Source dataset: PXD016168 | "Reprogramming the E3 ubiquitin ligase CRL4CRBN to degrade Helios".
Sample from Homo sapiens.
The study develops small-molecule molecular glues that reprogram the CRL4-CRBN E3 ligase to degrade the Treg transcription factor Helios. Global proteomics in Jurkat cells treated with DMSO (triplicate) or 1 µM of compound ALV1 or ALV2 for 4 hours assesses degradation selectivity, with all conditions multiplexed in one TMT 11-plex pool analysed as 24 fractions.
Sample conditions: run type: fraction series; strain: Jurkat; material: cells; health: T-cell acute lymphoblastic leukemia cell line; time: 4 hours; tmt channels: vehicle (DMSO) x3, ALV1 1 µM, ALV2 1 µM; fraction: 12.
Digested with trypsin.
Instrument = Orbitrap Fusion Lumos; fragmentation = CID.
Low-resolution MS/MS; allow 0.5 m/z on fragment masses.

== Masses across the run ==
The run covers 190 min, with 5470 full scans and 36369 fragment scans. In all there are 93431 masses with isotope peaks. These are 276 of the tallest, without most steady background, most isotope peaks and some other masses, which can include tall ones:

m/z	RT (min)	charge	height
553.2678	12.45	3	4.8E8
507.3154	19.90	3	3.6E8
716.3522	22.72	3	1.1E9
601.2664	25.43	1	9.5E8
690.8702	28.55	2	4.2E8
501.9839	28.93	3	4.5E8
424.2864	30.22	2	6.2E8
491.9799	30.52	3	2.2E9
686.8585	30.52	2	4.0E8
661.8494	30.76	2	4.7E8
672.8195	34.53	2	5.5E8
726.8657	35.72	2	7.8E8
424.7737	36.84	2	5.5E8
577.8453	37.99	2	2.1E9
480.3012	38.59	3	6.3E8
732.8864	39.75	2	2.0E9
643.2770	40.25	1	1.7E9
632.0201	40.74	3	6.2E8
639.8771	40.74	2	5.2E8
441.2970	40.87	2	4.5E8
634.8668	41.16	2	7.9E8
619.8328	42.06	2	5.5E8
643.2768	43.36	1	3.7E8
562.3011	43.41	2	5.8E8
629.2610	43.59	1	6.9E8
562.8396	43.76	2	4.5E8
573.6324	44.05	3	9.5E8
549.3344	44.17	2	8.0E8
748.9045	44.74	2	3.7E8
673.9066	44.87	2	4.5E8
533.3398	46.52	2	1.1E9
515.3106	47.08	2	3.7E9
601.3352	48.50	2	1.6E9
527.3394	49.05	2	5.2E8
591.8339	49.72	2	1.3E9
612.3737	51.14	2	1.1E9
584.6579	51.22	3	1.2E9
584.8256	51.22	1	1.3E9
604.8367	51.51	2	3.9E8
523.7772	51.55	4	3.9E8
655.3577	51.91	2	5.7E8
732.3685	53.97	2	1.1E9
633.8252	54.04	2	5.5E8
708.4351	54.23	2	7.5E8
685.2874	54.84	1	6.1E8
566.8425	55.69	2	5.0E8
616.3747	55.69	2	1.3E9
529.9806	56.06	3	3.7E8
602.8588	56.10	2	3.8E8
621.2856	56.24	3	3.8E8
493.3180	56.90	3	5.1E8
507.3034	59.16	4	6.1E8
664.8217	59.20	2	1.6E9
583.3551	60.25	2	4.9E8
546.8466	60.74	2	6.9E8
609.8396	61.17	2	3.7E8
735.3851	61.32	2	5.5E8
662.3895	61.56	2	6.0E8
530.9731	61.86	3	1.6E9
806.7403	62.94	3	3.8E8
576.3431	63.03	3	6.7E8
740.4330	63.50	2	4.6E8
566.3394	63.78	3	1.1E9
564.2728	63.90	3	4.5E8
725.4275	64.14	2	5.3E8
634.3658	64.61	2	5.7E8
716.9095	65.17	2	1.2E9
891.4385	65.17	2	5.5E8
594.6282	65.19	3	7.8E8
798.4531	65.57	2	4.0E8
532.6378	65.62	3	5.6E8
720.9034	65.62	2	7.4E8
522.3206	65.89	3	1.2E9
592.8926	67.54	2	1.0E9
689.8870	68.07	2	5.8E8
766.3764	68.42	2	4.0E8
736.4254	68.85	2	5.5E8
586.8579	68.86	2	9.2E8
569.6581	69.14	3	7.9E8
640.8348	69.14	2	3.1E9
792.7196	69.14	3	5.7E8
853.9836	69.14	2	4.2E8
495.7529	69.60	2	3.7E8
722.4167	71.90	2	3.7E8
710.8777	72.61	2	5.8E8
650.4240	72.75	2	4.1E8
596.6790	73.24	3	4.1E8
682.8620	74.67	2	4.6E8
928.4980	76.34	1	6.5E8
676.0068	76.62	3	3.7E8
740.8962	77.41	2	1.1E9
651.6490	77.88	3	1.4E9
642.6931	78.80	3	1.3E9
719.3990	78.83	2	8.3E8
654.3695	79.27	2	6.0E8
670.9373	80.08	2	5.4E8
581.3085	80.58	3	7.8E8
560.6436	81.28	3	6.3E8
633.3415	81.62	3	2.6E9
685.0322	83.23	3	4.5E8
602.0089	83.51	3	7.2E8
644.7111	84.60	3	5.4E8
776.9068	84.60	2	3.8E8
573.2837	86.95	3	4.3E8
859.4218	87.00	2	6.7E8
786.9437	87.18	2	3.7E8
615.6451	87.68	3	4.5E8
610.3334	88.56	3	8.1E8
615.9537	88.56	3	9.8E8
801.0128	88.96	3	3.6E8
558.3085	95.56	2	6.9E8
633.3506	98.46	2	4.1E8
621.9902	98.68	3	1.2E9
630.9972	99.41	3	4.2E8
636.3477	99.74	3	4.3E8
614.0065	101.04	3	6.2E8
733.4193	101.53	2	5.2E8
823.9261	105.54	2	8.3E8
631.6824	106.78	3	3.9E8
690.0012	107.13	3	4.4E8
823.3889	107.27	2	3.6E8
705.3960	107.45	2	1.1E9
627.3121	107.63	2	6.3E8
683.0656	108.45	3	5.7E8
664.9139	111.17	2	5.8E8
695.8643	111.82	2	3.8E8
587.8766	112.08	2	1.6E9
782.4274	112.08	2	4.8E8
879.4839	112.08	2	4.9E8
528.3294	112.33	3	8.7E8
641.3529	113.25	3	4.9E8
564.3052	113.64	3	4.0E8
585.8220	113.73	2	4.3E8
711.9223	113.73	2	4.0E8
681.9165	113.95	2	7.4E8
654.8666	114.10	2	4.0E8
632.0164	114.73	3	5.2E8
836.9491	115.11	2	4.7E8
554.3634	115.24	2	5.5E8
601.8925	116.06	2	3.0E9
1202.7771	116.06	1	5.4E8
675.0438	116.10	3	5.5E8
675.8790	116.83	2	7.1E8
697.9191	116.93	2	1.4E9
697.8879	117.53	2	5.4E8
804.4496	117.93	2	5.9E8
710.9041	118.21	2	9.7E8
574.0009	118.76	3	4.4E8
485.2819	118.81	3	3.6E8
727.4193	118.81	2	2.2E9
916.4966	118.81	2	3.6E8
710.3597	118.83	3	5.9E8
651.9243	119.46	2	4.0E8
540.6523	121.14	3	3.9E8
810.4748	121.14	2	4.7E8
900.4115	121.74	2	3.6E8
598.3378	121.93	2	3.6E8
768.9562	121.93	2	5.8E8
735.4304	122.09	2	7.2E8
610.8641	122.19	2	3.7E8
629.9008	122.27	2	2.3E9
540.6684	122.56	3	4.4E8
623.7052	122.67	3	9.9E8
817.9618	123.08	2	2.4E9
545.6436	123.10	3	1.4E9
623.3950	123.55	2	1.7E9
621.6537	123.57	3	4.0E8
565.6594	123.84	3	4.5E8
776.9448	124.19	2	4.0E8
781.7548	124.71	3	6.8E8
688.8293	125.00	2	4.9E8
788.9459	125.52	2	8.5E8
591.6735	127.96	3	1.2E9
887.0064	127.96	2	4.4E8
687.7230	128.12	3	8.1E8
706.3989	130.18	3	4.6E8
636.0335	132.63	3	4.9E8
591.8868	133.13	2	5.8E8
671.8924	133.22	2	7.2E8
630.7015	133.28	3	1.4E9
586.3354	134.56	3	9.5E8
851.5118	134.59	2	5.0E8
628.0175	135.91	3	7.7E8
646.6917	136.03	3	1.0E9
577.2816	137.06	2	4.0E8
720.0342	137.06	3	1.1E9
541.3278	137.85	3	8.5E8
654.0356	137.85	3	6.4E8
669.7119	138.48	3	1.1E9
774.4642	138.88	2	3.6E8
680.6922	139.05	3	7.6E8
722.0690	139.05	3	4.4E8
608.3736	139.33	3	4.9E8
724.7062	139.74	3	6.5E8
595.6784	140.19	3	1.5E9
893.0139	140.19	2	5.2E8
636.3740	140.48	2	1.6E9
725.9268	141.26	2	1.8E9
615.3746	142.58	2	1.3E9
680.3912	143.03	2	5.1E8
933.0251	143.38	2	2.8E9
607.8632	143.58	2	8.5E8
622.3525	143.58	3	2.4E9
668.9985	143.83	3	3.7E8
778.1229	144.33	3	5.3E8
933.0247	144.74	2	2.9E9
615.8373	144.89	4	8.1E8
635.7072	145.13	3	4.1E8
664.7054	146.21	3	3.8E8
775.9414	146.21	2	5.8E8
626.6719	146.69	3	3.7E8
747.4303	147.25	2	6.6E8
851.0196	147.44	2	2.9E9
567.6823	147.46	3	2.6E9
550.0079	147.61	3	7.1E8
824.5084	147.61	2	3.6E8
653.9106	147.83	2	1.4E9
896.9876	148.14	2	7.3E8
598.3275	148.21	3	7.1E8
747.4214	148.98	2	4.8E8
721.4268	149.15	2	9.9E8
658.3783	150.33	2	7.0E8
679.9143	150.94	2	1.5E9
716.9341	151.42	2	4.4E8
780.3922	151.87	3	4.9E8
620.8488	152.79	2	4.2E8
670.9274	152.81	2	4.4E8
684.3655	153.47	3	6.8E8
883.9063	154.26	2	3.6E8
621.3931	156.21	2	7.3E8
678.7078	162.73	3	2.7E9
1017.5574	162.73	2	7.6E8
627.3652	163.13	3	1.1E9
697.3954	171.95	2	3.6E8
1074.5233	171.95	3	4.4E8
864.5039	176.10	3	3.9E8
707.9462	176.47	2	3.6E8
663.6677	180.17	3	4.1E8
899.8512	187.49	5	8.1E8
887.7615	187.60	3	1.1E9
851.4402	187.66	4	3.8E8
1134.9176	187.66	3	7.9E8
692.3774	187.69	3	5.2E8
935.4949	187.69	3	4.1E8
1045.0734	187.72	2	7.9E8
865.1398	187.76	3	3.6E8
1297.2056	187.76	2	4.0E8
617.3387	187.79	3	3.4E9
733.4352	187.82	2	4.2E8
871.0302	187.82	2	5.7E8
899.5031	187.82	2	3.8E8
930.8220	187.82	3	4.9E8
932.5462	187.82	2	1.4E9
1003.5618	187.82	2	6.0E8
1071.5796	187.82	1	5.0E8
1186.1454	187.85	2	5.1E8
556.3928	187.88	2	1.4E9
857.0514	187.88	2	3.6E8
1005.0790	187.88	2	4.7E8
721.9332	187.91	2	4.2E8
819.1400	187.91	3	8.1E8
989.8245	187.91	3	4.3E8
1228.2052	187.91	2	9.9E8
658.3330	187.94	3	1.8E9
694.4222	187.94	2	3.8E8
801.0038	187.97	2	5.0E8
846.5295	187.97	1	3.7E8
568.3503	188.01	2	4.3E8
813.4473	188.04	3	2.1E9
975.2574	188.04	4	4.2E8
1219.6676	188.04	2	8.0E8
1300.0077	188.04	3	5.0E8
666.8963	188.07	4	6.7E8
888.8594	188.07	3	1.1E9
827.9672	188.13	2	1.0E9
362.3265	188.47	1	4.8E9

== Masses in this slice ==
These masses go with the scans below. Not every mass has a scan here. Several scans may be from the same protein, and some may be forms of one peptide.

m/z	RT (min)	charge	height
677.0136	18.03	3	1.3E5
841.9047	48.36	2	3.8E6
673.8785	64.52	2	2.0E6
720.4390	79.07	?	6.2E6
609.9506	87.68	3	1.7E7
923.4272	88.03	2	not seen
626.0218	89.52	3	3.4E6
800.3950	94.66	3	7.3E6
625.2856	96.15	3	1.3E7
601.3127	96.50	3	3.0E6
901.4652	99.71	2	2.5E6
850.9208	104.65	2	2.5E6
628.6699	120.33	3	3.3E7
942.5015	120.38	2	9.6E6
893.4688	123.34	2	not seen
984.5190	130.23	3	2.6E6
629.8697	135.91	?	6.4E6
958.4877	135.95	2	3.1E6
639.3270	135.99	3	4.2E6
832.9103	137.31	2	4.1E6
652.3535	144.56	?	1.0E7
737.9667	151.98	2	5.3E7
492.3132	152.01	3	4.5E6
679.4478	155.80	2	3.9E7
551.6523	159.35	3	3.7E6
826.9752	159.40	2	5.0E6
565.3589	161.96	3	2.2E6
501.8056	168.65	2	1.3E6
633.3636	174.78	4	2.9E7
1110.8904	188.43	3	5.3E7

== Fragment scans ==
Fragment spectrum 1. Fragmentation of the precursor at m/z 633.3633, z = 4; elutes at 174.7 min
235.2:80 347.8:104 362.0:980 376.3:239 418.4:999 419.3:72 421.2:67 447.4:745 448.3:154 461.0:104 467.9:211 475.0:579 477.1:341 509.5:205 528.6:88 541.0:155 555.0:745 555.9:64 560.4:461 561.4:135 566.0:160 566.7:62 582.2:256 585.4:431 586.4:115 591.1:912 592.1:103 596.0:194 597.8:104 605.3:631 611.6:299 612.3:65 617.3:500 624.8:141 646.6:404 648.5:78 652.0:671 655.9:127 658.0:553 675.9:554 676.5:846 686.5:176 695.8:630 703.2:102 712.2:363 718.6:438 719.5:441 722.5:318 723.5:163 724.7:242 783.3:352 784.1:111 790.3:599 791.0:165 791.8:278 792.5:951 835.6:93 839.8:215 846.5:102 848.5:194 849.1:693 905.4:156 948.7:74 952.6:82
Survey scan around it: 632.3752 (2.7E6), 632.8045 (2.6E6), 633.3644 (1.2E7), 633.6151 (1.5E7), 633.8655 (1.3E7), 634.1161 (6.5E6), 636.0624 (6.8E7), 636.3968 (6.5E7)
Peak annotations: 362.0 is b(4)^2, 376.3 is y(1), 418.4 is b(5)^2, 447.4 is y(2), 448.3 is y(2) isotope, 475.0 is b(6)^2 or y(11)^3, 477.1 is y(7)^2, 528.6 is y(12)^3, 555.0 is b(7)^2, 560.4 is y(3), 561.4 is y(3) isotope, 585.4 is b(3), 586.4 is b(3) isotope, 591.1 is y(9)^2, 605.3 is b(13)^3, 611.6 is b(8)^2, 658.0 is b(15)^3, 675.9 is b(9)^2, 712.2 is y(11)^2, 718.6 is y(5), 722.5 is b(4), 723.5 is b(4) isotope, 724.7 is b(10)^2, 790.3 is b(11)^2, 791.8 is y(12)^2, 835.6 is b(5), 848.5 is y(13)^2, 948.7 is b(6), 952.6 is y(7)
Ranked matches: {"(tmt)-EIIHLLC(cam)IEPMPHSAIAK(tmt)": 0.99}

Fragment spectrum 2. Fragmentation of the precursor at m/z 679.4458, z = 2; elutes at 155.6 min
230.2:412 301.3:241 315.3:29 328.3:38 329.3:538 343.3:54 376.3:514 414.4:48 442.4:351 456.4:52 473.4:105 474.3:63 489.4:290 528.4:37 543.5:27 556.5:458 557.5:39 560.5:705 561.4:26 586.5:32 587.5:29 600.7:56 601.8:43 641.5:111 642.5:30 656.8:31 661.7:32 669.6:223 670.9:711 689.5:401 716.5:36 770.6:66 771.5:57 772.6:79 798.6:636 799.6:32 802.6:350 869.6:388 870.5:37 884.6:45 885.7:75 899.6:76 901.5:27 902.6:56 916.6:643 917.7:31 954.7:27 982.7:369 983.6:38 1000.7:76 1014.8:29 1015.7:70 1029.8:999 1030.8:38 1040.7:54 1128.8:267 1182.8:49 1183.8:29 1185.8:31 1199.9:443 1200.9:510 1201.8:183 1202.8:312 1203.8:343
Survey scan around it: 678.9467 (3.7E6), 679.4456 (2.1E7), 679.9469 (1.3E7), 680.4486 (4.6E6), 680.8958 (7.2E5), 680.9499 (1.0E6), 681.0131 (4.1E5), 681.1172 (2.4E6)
Peak annotations: 301.3 is a(1), 329.3 is b(1), 376.3 is y(1), 414.4 is a(2), 442.4 is b(2), 489.4 is y(2), 528.4 is a(3), 543.5 is y(3)-17, 556.5 is b(3), 557.5 is b(3) isotope, 560.5 is y(3), 561.4 is y(3) isotope, 641.5 is a(4), 669.6 is b(4), 670.9 is precursor-18^2, 689.5 is y(4), 770.6 is a(5), 798.6 is b(5), 799.6 is b(5) isotope, 802.6 is y(5), 869.6 is b(6), 870.5 is b(6) isotope, 899.6 is y(6)-17, 916.6 is y(6), 917.7 is y(6) isotope, 954.7 is a(7), 982.7 is b(7), 983.6 is b(7) isotope, 1029.8 is y(7), 1030.8 is y(7) isotope
Ranked matches: {"(tmt)-VLNLEALK(tmt)": 0.99}

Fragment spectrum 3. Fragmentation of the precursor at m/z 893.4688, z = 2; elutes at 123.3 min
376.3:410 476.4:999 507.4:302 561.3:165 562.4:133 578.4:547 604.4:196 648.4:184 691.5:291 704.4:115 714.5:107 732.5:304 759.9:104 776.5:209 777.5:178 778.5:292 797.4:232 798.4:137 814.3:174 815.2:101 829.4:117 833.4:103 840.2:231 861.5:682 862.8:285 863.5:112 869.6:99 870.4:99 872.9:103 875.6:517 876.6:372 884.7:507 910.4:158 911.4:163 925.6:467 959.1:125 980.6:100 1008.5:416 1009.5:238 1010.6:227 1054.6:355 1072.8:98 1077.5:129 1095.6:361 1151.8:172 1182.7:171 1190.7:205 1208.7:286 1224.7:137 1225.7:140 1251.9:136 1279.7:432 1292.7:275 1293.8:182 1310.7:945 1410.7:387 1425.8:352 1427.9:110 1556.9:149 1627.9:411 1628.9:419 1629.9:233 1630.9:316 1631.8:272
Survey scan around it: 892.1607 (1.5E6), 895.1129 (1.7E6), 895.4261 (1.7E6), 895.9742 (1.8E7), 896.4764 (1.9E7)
Peak annotations: 376.3 is y(1), 476.4 is b(2), 507.4 is y(2), 561.3 is y(3)-17, 578.4 is y(3), 604.4 is b(3), 691.5 is y(4), 704.4 is a(4), 714.5 is b(4)-18, 732.5 is b(4), 778.5 is y(5), 833.4 is a(5), 861.5 is b(5), 884.7 is precursor-18^2, 925.6 is y(6), 1008.5 is b(6), 1009.5 is b(6) isotope, 1054.6 is y(7), 1077.5 is b(7)-18, 1095.6 is b(7), 1182.7 is y(8), 1190.7 is b(8)-18, 1208.7 is b(8), 1279.7 is b(9), 1292.7 is y(9)-18, 1310.7 is y(9), 1410.7 is b(10), 1425.8 is y(10)
Ranked matches: {"(tmt)-MDQQEFSIAMK(tmt)": 0.99}

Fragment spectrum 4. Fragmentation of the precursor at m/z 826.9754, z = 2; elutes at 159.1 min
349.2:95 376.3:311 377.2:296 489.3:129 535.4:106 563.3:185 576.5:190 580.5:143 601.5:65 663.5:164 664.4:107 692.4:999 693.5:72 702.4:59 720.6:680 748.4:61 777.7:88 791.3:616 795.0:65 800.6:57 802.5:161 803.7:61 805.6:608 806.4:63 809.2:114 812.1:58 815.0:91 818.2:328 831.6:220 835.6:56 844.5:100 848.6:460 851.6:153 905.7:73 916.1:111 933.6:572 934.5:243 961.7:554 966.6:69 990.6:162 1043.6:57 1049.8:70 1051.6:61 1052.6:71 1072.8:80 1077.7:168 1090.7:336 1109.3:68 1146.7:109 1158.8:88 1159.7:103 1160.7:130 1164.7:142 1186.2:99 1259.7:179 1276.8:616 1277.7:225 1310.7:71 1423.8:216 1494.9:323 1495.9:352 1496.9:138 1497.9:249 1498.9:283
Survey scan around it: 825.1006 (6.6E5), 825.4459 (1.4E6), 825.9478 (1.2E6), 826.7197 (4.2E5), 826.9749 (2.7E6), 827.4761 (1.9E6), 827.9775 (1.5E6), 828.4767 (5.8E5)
Peak annotations: 349.2 is a(1), 376.3 is y(1), 489.3 is y(2), 535.4 is a(2), 563.3 is b(2), 576.5 is y(3), 663.5 is y(4), 692.4 is b(3), 693.5 is b(3) isotope, 702.4 is y(5)-18, 720.6 is y(5), 805.6 is b(4), 806.4 is b(4) isotope, 818.2 is precursor-18^2, 831.6 is y(6)-17, 848.6 is y(6), 905.7 is a(5), 933.6 is b(5), 934.5 is b(5) isotope, 961.7 is y(7), 990.6 is b(6), 1072.8 is y(8)-18, 1077.7 is b(7), 1090.7 is y(8), 1146.7 is b(8)-18, 1164.7 is b(8), 1259.7 is b(9)-18 or y(9)-17, 1276.8 is y(9)
Ranked matches: {"(tmt)-FWEIQGSSLK(tmt)": 0.99}

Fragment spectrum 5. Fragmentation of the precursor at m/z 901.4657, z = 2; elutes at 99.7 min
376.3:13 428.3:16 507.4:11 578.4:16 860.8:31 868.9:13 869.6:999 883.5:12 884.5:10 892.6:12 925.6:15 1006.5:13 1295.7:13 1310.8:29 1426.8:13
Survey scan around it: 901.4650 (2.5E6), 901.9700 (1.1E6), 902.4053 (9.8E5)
Compared with scan 3, the neutral mass is about 15.99 Da heavier. Recurring here: scan 3's y(1), y(2), y(3) and y(9). Moved by the same mass: scan 3's b(9) to 1295.7.
Peak annotations: 376.3 is y(1), 507.4 is y(2), 578.4 is y(3), 1006.5 is b(6)-18, 1295.7 is b(9), 1310.8 is y(9)
Ranked matches: {"(tmt)-M(ox)DQQEFSIAMK(tmt)": 0.90}

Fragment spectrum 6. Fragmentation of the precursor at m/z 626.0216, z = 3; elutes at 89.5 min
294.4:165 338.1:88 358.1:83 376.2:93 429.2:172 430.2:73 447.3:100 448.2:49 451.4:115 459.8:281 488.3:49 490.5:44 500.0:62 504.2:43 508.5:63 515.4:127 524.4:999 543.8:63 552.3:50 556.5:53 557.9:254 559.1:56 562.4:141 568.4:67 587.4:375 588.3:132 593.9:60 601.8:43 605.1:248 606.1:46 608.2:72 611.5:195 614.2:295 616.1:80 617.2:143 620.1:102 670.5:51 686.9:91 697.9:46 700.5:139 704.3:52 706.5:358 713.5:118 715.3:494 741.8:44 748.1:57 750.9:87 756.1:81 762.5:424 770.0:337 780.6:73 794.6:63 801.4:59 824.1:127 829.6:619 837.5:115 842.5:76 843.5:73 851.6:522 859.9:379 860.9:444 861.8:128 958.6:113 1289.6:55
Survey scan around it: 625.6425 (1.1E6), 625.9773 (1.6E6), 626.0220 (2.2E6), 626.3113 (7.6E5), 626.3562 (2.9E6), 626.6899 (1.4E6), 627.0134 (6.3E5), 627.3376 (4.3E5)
Peak annotations: 294.4 is b(5)^2, 338.1 is y(2), 451.4 is y(3), 459.8 is y(7)^2, 488.3 is b(4), 524.4 is y(8)^2, 552.3 is y(4), 557.9 is b(9)^2, 587.4 is b(5), 588.3 is b(5) isotope, 620.1 is precursor-18^3, 700.5 is b(6), 713.5 is b(12)^2, 762.5 is y(6), 770.0 is b(13)^2, 780.6 is y(14)^2, 829.6 is b(7), 842.5 is b(14)-18^2, 851.6 is b(14)^2, 958.6 is b(8), 1289.6 is y(10)
Ranked matches: {"(tmt)-SGGGVLEERPLTLYR": 0.99}

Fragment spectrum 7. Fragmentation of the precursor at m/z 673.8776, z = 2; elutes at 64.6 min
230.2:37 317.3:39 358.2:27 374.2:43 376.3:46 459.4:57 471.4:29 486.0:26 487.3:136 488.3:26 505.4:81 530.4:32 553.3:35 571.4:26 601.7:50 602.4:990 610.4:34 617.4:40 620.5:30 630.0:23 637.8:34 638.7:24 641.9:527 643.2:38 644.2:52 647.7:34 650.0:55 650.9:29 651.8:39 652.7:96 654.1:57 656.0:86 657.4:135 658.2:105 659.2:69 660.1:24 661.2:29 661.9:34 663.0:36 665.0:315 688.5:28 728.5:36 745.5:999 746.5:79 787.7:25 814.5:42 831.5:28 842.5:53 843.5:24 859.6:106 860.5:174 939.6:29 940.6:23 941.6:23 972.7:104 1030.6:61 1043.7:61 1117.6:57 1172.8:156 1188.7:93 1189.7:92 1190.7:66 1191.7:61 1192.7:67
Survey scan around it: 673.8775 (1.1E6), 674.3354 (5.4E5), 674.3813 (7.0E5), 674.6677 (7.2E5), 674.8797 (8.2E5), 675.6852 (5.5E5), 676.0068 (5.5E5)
Peak annotations: none made
Ranked matches: no peptide assigned

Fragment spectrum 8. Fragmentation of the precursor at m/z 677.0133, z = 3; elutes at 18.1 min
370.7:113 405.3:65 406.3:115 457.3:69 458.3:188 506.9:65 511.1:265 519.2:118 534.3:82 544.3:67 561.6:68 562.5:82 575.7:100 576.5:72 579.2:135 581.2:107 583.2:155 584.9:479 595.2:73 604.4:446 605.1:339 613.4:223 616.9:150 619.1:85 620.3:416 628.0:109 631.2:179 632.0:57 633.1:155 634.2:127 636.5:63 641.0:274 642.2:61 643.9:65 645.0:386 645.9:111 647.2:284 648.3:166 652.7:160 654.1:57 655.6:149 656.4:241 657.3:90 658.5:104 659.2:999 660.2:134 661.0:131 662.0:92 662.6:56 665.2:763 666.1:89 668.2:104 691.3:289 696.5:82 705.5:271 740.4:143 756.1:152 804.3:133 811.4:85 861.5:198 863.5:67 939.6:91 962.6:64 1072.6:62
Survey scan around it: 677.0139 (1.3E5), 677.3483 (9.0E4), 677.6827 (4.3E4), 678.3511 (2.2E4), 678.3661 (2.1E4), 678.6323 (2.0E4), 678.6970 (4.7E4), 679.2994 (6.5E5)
Peak annotations: 405.3 is y(3), 458.3 is b(2), 519.2 is y(4), 534.3 is b(8)^2, 584.9 is b(9)^2, 595.2 is b(4)-17, 604.4 is b(10)-18^2, 613.4 is b(10)^2, 620.3 is y(5), 636.5 is y(12)-18^2, 645.0 is y(12)^2, 691.3 is y(6), 696.5 is b(12)-18^2, 705.5 is b(12)^2, 740.4 is b(5), 756.1 is b(13)^2, 804.3 is y(7), 811.4 is b(6), 861.5 is y(8), 863.5 is b(15)^2, 962.6 is y(9), 1072.6 is y(10)-18
Ranked matches: {"(tmt)-NNPGQAQQTGLATNTER": 0.99}

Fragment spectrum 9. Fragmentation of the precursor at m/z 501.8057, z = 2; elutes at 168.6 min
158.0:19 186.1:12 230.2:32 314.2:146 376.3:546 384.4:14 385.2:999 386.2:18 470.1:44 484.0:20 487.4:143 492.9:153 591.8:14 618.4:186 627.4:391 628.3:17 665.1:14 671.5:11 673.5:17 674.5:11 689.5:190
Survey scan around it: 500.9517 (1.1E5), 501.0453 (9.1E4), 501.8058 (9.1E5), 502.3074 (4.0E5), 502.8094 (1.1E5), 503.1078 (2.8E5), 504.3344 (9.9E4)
Peak annotations: 314.2 is b(3), 376.3 is y(1), 385.2 is b(4), 386.2 is b(4) isotope, 492.9 is precursor-18^2, 618.4 is y(3), 627.4 is b(6), 628.3 is b(6) isotope, 671.5 is y(4)-18, 689.5 is y(4)
Ranked matches: {"(ac)-ATVAEIK(tmt)": 0.50, "(ac)-ATVAELK(tmt)": 0.40}
These differ only by I and L, which have the same mass.

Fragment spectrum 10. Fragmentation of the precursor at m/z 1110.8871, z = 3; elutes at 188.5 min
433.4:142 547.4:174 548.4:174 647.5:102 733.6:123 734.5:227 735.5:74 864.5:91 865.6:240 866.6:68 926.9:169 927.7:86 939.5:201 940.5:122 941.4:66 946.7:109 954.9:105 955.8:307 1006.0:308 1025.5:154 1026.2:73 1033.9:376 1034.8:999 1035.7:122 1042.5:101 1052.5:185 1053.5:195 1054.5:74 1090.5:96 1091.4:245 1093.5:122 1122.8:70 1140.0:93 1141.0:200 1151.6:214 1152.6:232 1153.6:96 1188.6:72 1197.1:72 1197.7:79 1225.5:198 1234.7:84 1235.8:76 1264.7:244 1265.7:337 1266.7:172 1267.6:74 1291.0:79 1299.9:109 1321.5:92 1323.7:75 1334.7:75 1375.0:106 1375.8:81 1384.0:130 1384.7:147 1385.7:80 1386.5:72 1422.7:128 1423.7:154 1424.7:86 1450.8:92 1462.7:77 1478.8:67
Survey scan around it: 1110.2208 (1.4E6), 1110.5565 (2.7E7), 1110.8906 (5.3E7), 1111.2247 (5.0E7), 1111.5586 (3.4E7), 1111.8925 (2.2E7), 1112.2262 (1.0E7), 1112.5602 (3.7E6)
Peak annotations: 433.4 is y(2), 547.4 is y(3), 733.6 is y(5), 864.5 is y(6), 954.9 is y(16)^2, 1025.5 is a(8), 1033.9 is y(18)^2, 1034.8 is y(8), 1035.7 is y(8) isotope, 1053.5 is b(8), 1054.5 is b(8) isotope, 1090.5 is y(19)^2, 1140.0 is y(20)^2 or b(20)-18^2, 1152.6 is b(9), 1153.6 is b(9) isotope, 1234.7 is y(10), 1235.8 is y(10) isotope, 1265.7 is b(10), 1266.7 is b(10) isotope, 1299.9 is b(23)^2, 1423.7 is b(12), 1424.7 is b(12) isotope, 1462.7 is b(13)-18
Ranked matches: {"(ac)-M(ox)DEEYDVIVLGTGLTEC(cam)ILSGIMSVNGK(tmt)": 0.90}

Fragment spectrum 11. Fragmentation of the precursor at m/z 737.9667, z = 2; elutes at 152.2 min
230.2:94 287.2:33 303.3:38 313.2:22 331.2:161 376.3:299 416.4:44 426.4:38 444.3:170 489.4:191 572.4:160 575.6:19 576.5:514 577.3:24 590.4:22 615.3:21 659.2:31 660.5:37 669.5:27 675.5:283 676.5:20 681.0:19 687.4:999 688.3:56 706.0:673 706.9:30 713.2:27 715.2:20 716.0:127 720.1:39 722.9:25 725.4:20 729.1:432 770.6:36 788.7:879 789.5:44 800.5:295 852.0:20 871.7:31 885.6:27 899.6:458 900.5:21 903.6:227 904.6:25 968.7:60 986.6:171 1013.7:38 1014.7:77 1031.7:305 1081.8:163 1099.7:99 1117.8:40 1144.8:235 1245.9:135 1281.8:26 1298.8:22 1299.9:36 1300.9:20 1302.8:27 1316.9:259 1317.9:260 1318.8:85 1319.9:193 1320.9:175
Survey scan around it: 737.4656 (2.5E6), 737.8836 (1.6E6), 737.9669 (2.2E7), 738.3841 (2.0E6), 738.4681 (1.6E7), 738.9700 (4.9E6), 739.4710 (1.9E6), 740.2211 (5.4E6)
Peak annotations: 303.3 is a(1), 331.2 is b(1), 376.3 is y(1), 416.4 is a(2), 426.4 is b(2)-18, 444.3 is b(2), 489.4 is y(2), 572.4 is b(3), 576.5 is y(3), 577.3 is y(3) isotope, 669.5 is b(4)-18, 675.5 is y(4), 676.5 is y(4) isotope, 687.4 is b(4), 688.3 is b(4) isotope, 729.1 is precursor-18^2, 770.6 is y(5)-18, 788.7 is y(5), 789.5 is y(5) isotope, 800.5 is b(5), 871.7 is a(6), 885.6 is y(6)-18, 899.6 is b(6), 900.5 is b(6) isotope, 903.6 is y(6), 904.6 is y(6) isotope, 968.7 is b(7)-18, 986.6 is b(7), 1013.7 is y(7)-18, 1014.7 is y(7)-17, 1031.7 is y(7), 1081.8 is b(8)-18, 1099.7 is b(8), 1144.8 is y(8)
Ranked matches: {"(tmt)-TIQDLVSLK(tmt)": 0.99}

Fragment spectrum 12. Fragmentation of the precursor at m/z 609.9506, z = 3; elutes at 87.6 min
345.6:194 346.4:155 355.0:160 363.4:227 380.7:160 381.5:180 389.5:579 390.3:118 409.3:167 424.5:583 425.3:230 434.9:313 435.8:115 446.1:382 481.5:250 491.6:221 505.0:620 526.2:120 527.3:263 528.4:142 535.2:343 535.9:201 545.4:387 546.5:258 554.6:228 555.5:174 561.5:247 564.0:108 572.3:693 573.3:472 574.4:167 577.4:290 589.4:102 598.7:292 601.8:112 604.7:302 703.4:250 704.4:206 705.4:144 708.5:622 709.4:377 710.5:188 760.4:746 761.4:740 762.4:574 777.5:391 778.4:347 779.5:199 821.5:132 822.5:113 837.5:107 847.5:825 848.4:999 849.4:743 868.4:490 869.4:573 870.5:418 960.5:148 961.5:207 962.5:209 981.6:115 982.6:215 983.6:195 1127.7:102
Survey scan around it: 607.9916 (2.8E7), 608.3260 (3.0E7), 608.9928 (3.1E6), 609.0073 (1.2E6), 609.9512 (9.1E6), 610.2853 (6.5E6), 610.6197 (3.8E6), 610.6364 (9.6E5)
Peak annotations: none made
Ranked matches: not identified

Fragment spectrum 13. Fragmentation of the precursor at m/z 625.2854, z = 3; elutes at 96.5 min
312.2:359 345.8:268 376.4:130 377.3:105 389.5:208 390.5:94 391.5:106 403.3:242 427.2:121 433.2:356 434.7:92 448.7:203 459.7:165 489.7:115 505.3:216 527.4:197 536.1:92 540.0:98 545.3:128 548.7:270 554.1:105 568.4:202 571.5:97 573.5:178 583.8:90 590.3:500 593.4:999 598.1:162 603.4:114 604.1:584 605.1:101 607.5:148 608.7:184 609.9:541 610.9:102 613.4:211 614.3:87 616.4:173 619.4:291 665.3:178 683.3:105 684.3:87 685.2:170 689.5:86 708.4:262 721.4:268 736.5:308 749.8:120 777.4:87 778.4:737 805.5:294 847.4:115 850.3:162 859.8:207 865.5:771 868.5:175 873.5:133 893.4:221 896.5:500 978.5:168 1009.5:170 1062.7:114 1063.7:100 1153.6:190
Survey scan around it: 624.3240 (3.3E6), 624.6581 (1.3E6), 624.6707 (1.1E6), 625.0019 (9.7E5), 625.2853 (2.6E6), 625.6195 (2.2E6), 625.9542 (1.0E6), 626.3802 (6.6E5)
Peak annotations: 312.2 is y(2), 427.2 is y(3), 433.2 is y(7)^2, 505.3 is b(6)^2, 540.0 is b(7)-18^2, 545.3 is a(3), 568.4 is b(8)-18^2, 573.5 is b(3), 590.3 is y(4), 619.4 is precursor-18^3, 721.4 is y(5), 736.5 is b(4), 778.4 is y(6), 865.5 is y(7), 868.5 is a(5), 896.5 is b(5), 978.5 is y(8), 1009.5 is b(6), 1153.6 is b(8)
Ranked matches: {"(tmt)-DLS(fo)YC(cam)LSGMYDHR": 0.45, "something else": 0.55}

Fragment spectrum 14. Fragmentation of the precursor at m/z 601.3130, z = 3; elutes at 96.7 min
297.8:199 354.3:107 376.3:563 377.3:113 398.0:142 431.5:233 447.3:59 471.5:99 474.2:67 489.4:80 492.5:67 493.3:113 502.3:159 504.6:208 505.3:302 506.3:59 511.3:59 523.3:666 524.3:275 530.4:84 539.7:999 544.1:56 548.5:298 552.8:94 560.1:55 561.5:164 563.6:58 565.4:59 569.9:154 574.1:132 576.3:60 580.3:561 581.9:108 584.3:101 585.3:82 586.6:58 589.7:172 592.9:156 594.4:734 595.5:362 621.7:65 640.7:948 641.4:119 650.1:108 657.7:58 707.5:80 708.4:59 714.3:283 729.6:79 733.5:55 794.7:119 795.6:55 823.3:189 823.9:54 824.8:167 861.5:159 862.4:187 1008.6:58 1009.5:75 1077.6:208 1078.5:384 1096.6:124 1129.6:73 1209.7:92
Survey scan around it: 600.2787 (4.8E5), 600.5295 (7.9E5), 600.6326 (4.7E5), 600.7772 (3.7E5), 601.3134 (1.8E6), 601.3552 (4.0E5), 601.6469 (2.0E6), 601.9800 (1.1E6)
Relative to scan 3, this peptide measures about 15.99 Da heavier. The peaks in common include scan 3's b(5), b(6) and y(1). Shifted by that mass: scan 3's y(2) to 523.3, y(3) to 594.4, y(4) to 707.5, y(5) to 794.7.
Peak annotations: 297.8 is y(3)^2, 354.3 is y(4)^2, 376.3 is y(1), 377.3 is y(1) isotope, 398.0 is y(5)^2, 431.5 is b(5)^2, 471.5 is y(6)^2, 523.3 is y(2), 524.3 is y(2) isotope, 539.7 is b(7)-18^2, 548.5 is b(7)^2, 594.4 is y(3), 595.5 is y(3) isotope, 640.7 is b(9)^2, 707.5 is y(4), 714.3 is b(4)-18 or b(10)^2, 794.7 is y(5), 795.6 is y(5) isotope, 861.5 is b(5), 1008.6 is b(6), 1077.6 is b(7)-18
Ranked matches: {"(tmt)-MDQQEFSIAM(ox)K(tmt)": 0.99}

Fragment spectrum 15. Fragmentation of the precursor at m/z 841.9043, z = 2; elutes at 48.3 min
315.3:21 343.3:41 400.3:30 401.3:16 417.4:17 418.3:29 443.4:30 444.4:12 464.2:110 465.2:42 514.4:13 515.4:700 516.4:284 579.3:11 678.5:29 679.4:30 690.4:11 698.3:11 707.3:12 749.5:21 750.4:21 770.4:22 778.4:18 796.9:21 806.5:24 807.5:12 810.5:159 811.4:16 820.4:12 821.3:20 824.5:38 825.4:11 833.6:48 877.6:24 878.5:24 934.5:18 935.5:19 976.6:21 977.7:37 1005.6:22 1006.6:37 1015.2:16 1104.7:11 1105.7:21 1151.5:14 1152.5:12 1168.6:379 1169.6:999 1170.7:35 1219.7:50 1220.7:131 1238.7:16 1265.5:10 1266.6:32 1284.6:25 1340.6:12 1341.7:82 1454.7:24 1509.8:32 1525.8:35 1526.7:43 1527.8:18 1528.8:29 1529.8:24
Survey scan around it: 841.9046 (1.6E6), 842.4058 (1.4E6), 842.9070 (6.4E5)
Peak annotations: 315.3 is a(1), 343.3 is b(1), 400.3 is b(2), 464.2 is y(3), 465.2 is y(3) isotope, 515.4 is b(3), 516.4 is b(3) isotope, 678.5 is b(4), 707.3 is y(5), 749.5 is b(5), 976.6 is b(8), 1005.6 is y(9), 1168.6 is y(10), 1219.7 is b(10), 1266.6 is y(11)-17
Ranked matches: {"(tmt)-LGN(deam)YAGAVQDC(cam)ER": 0.98}

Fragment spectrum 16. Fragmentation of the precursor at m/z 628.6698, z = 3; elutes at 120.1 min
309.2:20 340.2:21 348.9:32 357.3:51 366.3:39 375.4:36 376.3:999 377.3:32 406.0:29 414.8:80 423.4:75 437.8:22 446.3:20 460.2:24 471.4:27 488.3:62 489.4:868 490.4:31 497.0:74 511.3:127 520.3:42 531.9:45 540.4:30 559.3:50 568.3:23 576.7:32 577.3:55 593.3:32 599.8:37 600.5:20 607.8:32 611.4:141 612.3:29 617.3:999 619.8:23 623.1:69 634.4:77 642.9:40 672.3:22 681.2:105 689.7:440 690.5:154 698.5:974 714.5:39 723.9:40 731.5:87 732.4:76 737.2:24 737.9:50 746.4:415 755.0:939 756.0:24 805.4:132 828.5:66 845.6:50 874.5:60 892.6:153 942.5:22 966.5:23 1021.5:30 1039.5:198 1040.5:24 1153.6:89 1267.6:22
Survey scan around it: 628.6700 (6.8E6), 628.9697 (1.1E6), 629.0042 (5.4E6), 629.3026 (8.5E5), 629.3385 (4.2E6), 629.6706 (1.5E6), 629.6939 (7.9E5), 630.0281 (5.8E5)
Peak annotations: 309.2 is y(3)^2, 366.3 is y(4)^2, 376.3 is y(1), 377.3 is y(1) isotope, 471.4 is y(2)-18, 489.4 is y(2), 490.4 is y(2) isotope, 497.0 is y(6)^2, 511.3 is b(7)-18^2, 520.3 is b(7)^2, 540.4 is y(7)^2, 559.3 is b(3), 577.3 is b(8)^2, 617.3 is y(3), 634.4 is b(9)^2, 690.5 is b(4), 698.5 is b(10)^2, 714.5 is y(4)-17, 731.5 is y(4), 755.0 is b(11)^2, 805.4 is b(5), 828.5 is y(5)-17, 845.6 is y(5), 874.5 is b(6)-18, 892.6 is b(6), 1021.5 is b(7)-18, 1039.5 is b(7), 1040.5 is b(7) isotope, 1153.6 is b(8), 1267.6 is b(9)
Ranked matches: {"(tmt)-LSEMDSFNNQLK(tmt)": 0.99}

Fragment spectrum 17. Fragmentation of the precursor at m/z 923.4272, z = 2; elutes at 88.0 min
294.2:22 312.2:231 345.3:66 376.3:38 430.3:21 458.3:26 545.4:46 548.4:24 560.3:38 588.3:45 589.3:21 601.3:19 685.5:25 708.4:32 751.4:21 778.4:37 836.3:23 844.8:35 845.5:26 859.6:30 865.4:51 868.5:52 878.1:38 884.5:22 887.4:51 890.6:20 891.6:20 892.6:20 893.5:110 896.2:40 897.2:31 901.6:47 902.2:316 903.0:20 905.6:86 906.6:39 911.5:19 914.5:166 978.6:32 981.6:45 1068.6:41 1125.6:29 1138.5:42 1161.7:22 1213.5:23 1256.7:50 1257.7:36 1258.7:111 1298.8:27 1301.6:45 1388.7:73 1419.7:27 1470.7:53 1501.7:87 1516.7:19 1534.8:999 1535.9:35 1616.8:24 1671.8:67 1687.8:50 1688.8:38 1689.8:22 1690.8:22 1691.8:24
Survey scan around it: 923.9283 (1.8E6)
Peak annotations: 294.2 is y(2)-18, 312.2 is y(2), 345.3 is b(1), 430.3 is a(2), 458.3 is b(2), 545.4 is b(3), 708.4 is b(4), 751.4 is y(12)^2, 778.4 is y(6), 865.4 is y(7), 868.5 is b(5), 914.5 is precursor-18^2, 978.6 is y(8), 981.6 is b(6), 1068.6 is b(7), 1125.6 is b(8), 1138.5 is y(9), 1256.7 is b(9), 1257.7 is b(9) isotope, 1301.6 is y(10), 1388.7 is y(11), 1419.7 is b(10), 1501.7 is y(12), 1516.7 is b(11)-18, 1534.8 is b(11), 1535.9 is b(11) isotope, 1671.8 is b(12)
Ranked matches: {"(tmt)-DLSYC(cam)LSGMYDHR": 0.99}

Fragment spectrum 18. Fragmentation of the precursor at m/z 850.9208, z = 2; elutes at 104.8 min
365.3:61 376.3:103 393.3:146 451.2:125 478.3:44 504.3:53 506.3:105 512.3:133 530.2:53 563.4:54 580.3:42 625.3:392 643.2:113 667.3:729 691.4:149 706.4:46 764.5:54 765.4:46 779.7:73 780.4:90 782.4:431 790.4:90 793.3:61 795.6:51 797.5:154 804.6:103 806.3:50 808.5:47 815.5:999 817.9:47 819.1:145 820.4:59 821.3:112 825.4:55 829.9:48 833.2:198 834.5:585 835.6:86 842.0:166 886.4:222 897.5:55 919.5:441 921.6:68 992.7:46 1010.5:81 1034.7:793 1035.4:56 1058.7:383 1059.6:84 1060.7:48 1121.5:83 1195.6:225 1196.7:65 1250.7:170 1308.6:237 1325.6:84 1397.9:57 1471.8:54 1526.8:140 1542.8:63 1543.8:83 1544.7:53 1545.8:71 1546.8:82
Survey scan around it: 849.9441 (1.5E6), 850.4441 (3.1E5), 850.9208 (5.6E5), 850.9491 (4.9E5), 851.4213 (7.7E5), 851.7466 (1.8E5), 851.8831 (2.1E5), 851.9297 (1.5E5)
Peak annotations: 365.3 is a(1), 393.3 is b(1), 451.2 is y(3), 478.3 is a(2), 506.3 is b(2), 563.4 is b(3), 580.3 is y(4), 667.3 is y(5), 691.4 is b(4), 764.5 is y(6)-18, 782.4 is y(6), 804.6 is b(5), 842.0 is precursor-18^2, 897.5 is y(7), 919.5 is b(6), 1010.5 is y(8), 1034.7 is b(7), 1121.5 is y(9)-17 or b(8), 1195.6 is y(10), 1196.7 is y(10) isotope, 1250.7 is b(9), 1308.6 is y(11), 1526.8 is b(11)
Ranked matches: {"(tmt)-YLGQLDDSEFER": 0.99}

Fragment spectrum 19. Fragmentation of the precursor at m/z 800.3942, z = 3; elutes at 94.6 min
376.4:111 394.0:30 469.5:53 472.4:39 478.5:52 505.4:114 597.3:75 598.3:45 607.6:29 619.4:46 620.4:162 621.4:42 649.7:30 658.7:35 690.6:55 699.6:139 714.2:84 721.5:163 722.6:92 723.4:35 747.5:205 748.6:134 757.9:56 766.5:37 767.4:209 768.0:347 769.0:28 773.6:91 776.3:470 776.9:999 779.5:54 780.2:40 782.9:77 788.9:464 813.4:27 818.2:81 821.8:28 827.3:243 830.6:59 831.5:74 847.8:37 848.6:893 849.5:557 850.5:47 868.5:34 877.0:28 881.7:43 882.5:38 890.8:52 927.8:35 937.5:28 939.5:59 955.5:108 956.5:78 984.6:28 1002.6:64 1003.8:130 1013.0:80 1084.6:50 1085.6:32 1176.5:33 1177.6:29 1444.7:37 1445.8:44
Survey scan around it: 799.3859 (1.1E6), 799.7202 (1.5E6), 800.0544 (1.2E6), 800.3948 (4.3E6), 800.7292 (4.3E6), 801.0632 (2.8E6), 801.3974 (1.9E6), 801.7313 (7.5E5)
Peak annotations: 376.4 is y(1), 472.4 is b(2), 478.5 is y(6)^2, 505.4 is y(2), 619.4 is b(3), 620.4 is y(3), 621.4 is y(3) isotope, 699.6 is y(10)^2, 714.2 is b(11)-18^2, 721.5 is y(4), 722.6 is y(4) isotope, 747.5 is b(4), 766.5 is b(12)^2, 767.4 is y(12)-18^2, 776.3 is y(12)^2, 818.2 is y(13)-18^2, 827.3 is y(13)^2, 848.6 is b(5), 849.5 is b(5) isotope, 868.5 is y(5), 937.5 is y(6)-18, 955.5 is y(6), 956.5 is y(6) isotope, 984.6 is b(7)-18, 1002.6 is b(7), 1003.8 is b(16)-18^2, 1084.6 is y(7), 1085.6 is y(7) isotope, 1444.7 is b(11)
Ranked matches: {"(tmt)-ELFQTPGPSEESM(ox)TDEK(tmt)": 0.99}

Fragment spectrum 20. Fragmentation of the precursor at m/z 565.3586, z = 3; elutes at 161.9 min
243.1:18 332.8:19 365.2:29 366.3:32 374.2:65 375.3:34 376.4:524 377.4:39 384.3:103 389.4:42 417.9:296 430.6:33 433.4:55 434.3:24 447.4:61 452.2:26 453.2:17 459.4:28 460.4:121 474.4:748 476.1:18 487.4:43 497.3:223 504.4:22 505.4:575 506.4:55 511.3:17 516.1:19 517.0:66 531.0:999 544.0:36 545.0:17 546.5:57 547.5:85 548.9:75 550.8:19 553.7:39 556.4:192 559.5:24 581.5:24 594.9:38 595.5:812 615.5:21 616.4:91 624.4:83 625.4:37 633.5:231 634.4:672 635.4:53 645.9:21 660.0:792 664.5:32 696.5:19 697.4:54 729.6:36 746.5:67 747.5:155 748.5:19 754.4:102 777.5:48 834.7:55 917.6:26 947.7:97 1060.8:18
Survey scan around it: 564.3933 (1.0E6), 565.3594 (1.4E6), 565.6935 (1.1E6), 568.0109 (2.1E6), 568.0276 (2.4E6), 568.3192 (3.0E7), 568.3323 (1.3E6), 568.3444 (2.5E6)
Peak annotations: 376.4 is y(1), 377.4 is y(1) isotope, 389.4 is b(5)^2, 417.9 is b(6)^2, 459.4 is y(6)^2, 474.4 is b(7)^2, 487.4 is y(2)-18, 505.4 is y(2), 506.4 is y(2) isotope, 531.0 is b(8)^2, 595.5 is b(9)^2, 616.4 is y(3)-18, 634.4 is y(3), 635.4 is y(3) isotope, 660.0 is b(10)^2, 729.6 is y(4)-18, 747.5 is y(4), 748.5 is y(4) isotope, 777.5 is b(5), 834.7 is b(6), 917.6 is y(6), 947.7 is b(7), 1060.8 is b(8)
Ranked matches: {"(tmt)-HILALGLLEEK(tmt)": 0.99}

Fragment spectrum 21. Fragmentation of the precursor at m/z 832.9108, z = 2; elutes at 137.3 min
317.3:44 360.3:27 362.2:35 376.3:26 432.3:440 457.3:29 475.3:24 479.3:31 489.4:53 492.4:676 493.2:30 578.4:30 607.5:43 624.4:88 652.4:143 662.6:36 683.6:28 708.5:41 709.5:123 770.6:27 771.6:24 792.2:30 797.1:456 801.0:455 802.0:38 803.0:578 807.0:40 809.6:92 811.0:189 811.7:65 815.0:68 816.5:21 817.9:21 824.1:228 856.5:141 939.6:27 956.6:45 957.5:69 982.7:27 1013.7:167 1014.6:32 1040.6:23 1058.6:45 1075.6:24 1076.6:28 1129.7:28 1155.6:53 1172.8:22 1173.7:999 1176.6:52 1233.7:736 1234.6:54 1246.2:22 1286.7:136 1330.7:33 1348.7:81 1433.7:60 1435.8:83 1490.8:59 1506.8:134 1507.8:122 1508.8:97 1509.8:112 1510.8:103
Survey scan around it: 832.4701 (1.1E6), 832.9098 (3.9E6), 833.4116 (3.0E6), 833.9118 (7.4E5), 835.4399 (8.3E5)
Peak annotations: 317.3 is b(1), 362.2 is y(3)-17, 432.3 is b(2), 475.3 is y(4)-17, 489.4 is b(3), 492.4 is y(4), 493.2 is y(4) isotope, 607.5 is y(5), 624.4 is a(4), 652.4 is b(4), 708.5 is y(6), 709.5 is b(5), 809.6 is y(7), 824.1 is precursor-18^2, 856.5 is b(6), 956.6 is y(8), 957.5 is b(7), 1013.7 is y(9), 1014.6 is y(9) isotope, 1040.6 is b(8)-18, 1058.6 is b(8), 1155.6 is b(9)-18, 1173.7 is b(9), 1176.6 is y(10), 1233.7 is y(11), 1234.6 is y(11) isotope, 1286.7 is b(10), 1330.7 is y(12)-18, 1348.7 is y(12), 1433.7 is b(11), 1490.8 is b(12)
Ranked matches: {"(tmt)-SDGYGFTTDLFGR": 0.99}

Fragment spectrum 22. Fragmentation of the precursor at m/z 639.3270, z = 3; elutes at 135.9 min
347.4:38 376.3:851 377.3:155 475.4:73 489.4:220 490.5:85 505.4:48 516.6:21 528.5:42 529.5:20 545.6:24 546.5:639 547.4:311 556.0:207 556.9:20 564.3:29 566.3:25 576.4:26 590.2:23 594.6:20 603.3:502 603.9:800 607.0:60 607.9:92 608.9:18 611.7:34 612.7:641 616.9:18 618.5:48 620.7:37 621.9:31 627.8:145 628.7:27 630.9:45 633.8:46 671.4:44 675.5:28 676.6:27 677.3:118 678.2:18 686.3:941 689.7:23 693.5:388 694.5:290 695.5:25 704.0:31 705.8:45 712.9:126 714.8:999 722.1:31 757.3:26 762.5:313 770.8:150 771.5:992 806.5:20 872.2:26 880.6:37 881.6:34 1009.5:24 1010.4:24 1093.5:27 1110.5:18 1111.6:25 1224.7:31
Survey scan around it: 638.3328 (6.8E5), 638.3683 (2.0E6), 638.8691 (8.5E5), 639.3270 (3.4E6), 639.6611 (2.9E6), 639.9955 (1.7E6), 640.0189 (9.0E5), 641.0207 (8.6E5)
Peak annotations: 347.4 is y(4)^2, 376.3 is y(1), 377.3 is y(1) isotope, 489.4 is y(2), 490.5 is y(2) isotope, 528.5 is y(3)-18, 546.5 is y(3), 547.4 is y(3) isotope, 556.0 is b(8)^2, 564.3 is a(3), 603.3 is b(9)-18^2, 612.7 is b(9)^2, 675.5 is y(4)-18, 677.3 is b(10)-18^2 or b(10)-17^2, 686.3 is b(10)^2, 693.5 is y(4), 770.8 is b(12)^2, 806.5 is y(5), 1009.5 is b(7), 1110.5 is b(8)
Ranked matches: {"(tmt)-C(cam)DSGC(cam)AETLFGLK(tmt)": 0.99}

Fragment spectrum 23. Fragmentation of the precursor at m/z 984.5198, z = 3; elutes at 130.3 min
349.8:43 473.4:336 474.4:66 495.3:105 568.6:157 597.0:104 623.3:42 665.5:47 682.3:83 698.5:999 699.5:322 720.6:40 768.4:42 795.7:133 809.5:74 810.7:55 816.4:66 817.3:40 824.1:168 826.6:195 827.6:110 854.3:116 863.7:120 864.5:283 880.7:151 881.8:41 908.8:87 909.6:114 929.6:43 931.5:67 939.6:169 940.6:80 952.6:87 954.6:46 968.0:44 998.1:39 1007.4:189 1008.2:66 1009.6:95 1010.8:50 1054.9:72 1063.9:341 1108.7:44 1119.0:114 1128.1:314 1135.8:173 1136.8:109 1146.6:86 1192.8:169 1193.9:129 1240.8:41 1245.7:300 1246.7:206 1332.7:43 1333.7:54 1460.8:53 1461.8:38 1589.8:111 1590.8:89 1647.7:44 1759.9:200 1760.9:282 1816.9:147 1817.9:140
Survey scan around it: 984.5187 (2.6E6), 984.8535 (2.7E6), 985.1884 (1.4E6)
Peak annotations: 349.8 is y(4)^2, 473.4 is y(2), 474.4 is b(2), 568.6 is y(8)^2, 597.0 is y(9)^2, 623.3 is b(9)^2, 682.3 is y(11)^2, 698.5 is y(4), 699.5 is y(4) isotope, 795.7 is b(12)^2, 809.5 is y(5)-17, 816.4 is b(5), 817.3 is b(5) isotope, 824.1 is b(13)^2, 826.6 is y(5), 827.6 is y(5) isotope, 854.3 is y(14)^2, 880.7 is b(14)^2, 931.5 is b(6), 939.6 is y(6), 940.6 is y(6) isotope, 998.1 is b(17)-18^2, 1007.4 is b(17)^2, 1063.9 is b(18)^2, 1135.8 is y(8), 1136.8 is y(8) isotope, 1146.6 is b(8), 1192.8 is y(9), 1193.9 is y(9) isotope, 1245.7 is b(9), 1246.7 is b(9) isotope, 1332.7 is b(10), 1460.8 is b(11), 1461.8 is b(11) isotope, 1589.8 is b(12), 1590.8 is b(12) isotope, 1759.9 is b(14), 1816.9 is b(15), 1817.9 is b(15) isotope
Ranked matches: {"(tmt)-EDNDLDSQVSQEGLGPVLQPQPK(tmt)": 0.99}

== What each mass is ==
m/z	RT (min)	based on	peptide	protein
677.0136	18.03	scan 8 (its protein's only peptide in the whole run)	(tmt)-NNPGQAQQTGLATNTER	SLX4IP (rests on one peptide)
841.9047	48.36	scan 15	(tmt)-LGN(deam)YAGAVQDC(cam)ER	SGTA
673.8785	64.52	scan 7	unassigned	-
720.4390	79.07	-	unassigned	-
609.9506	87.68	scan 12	unassigned	-
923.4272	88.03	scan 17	(tmt)-DLSYC(cam)LSGMYDHR	HNRNPF
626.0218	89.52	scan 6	(tmt)-SGGGVLEERPLTLYR	ATAD5
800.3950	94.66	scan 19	(tmt)-ELFQTPGPSEESM(ox)TDEK(tmt)	MKI67
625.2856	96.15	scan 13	(tmt)-DLS(fo)YC(cam)LSGMYDHR (only a guess)	HNRNPF, if the peptide is right
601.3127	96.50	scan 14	(tmt)-MDQQEFSIAM(ox)K(tmt)	ITSN2
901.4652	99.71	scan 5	(tmt)-M(ox)DQQEFSIAMK(tmt)	ITSN2
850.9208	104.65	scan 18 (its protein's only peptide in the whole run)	(tmt)-YLGQLDDSEFER	GUCD1 (rests on one peptide)
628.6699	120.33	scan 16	(tmt)-LSEMDSFNNQLK(tmt)	ITSN2
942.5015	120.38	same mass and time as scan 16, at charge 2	(tmt)-LSEMDSFNNQLK(tmt)	ITSN2
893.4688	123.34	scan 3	(tmt)-MDQQEFSIAMK(tmt)	ITSN2
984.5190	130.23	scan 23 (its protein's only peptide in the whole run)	(tmt)-EDNDLDSQVSQEGLGPVLQPQPK(tmt)	HAX1 (rests on one peptide)
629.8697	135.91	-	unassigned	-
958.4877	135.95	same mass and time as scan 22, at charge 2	(tmt)-C(cam)DSGC(cam)AETLFGLK(tmt)	ATAD5
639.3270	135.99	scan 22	(tmt)-C(cam)DSGC(cam)AETLFGLK(tmt)	ATAD5
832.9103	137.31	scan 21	(tmt)-SDGYGFTTDLFGR	HNRNPF
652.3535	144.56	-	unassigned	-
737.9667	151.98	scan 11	(tmt)-TIQDLVSLK(tmt)	SEC63
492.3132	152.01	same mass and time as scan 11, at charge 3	(tmt)-TIQDLVSLK(tmt)	SEC63
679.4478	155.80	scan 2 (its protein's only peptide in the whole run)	(tmt)-VLNLEALK(tmt)	DENND10 (or a close relative) (rests on one peptide)
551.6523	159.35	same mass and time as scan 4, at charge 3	(tmt)-FWEIQGSSLK(tmt)	KDM5C (or a close relative)
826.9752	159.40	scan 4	(tmt)-FWEIQGSSLK(tmt)	KDM5C (or a close relative)
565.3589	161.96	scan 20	(tmt)-HILALGLLEEK(tmt)	UBR1
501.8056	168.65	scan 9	(ac)-ATVAEIK(tmt) (I or L uncertain)	SEC63 (or a close relative)
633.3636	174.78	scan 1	(tmt)-EIIHLLC(cam)IEPMPHSAIAK(tmt)	UBR1
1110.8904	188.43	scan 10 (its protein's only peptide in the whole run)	(ac)-M(ox)DEEYDVIVLGTGLTEC(cam)ILSGIMSVNGK(tmt)	GDI1 (rests on one peptide)

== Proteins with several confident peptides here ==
- Scans 1 and 20: 2 peptides of E3 ubiquitin-protein ligase UBR1 (UBR1, Q8IWV7). These scans cover residues 771-788 and 916-926 of its 1749 residues.
- Scans 3, 5, 14 and 16: 2 peptides of Intersectin-2 (ITSN2, Q9NZM3). These scans cover residues 74-84 and 610-621 of its 1697 residues.
- Scans 6 and 22: 2 peptides of ATPase family AAA domain-containing protein 5 (ATAD5, Q96QE3). These scans cover residues 1406-1420 and 1454-1466 of its 1844 residues.
- Scans 9 and 11: 2 peptides of Translocation protein SEC63 homolog (SEC63, Q9UGP8). These scans cover residues 115-121 and 408-416 of its 760 residues. 1 of the peptides could also come from a close relative.
- Scans 17 and 21: 2 peptides of Heterogeneous nuclear ribonucleoprotein F (HNRNPF, P52597). These scans cover residues 250-275 of its 415 residues. Scan 13 may belong here too.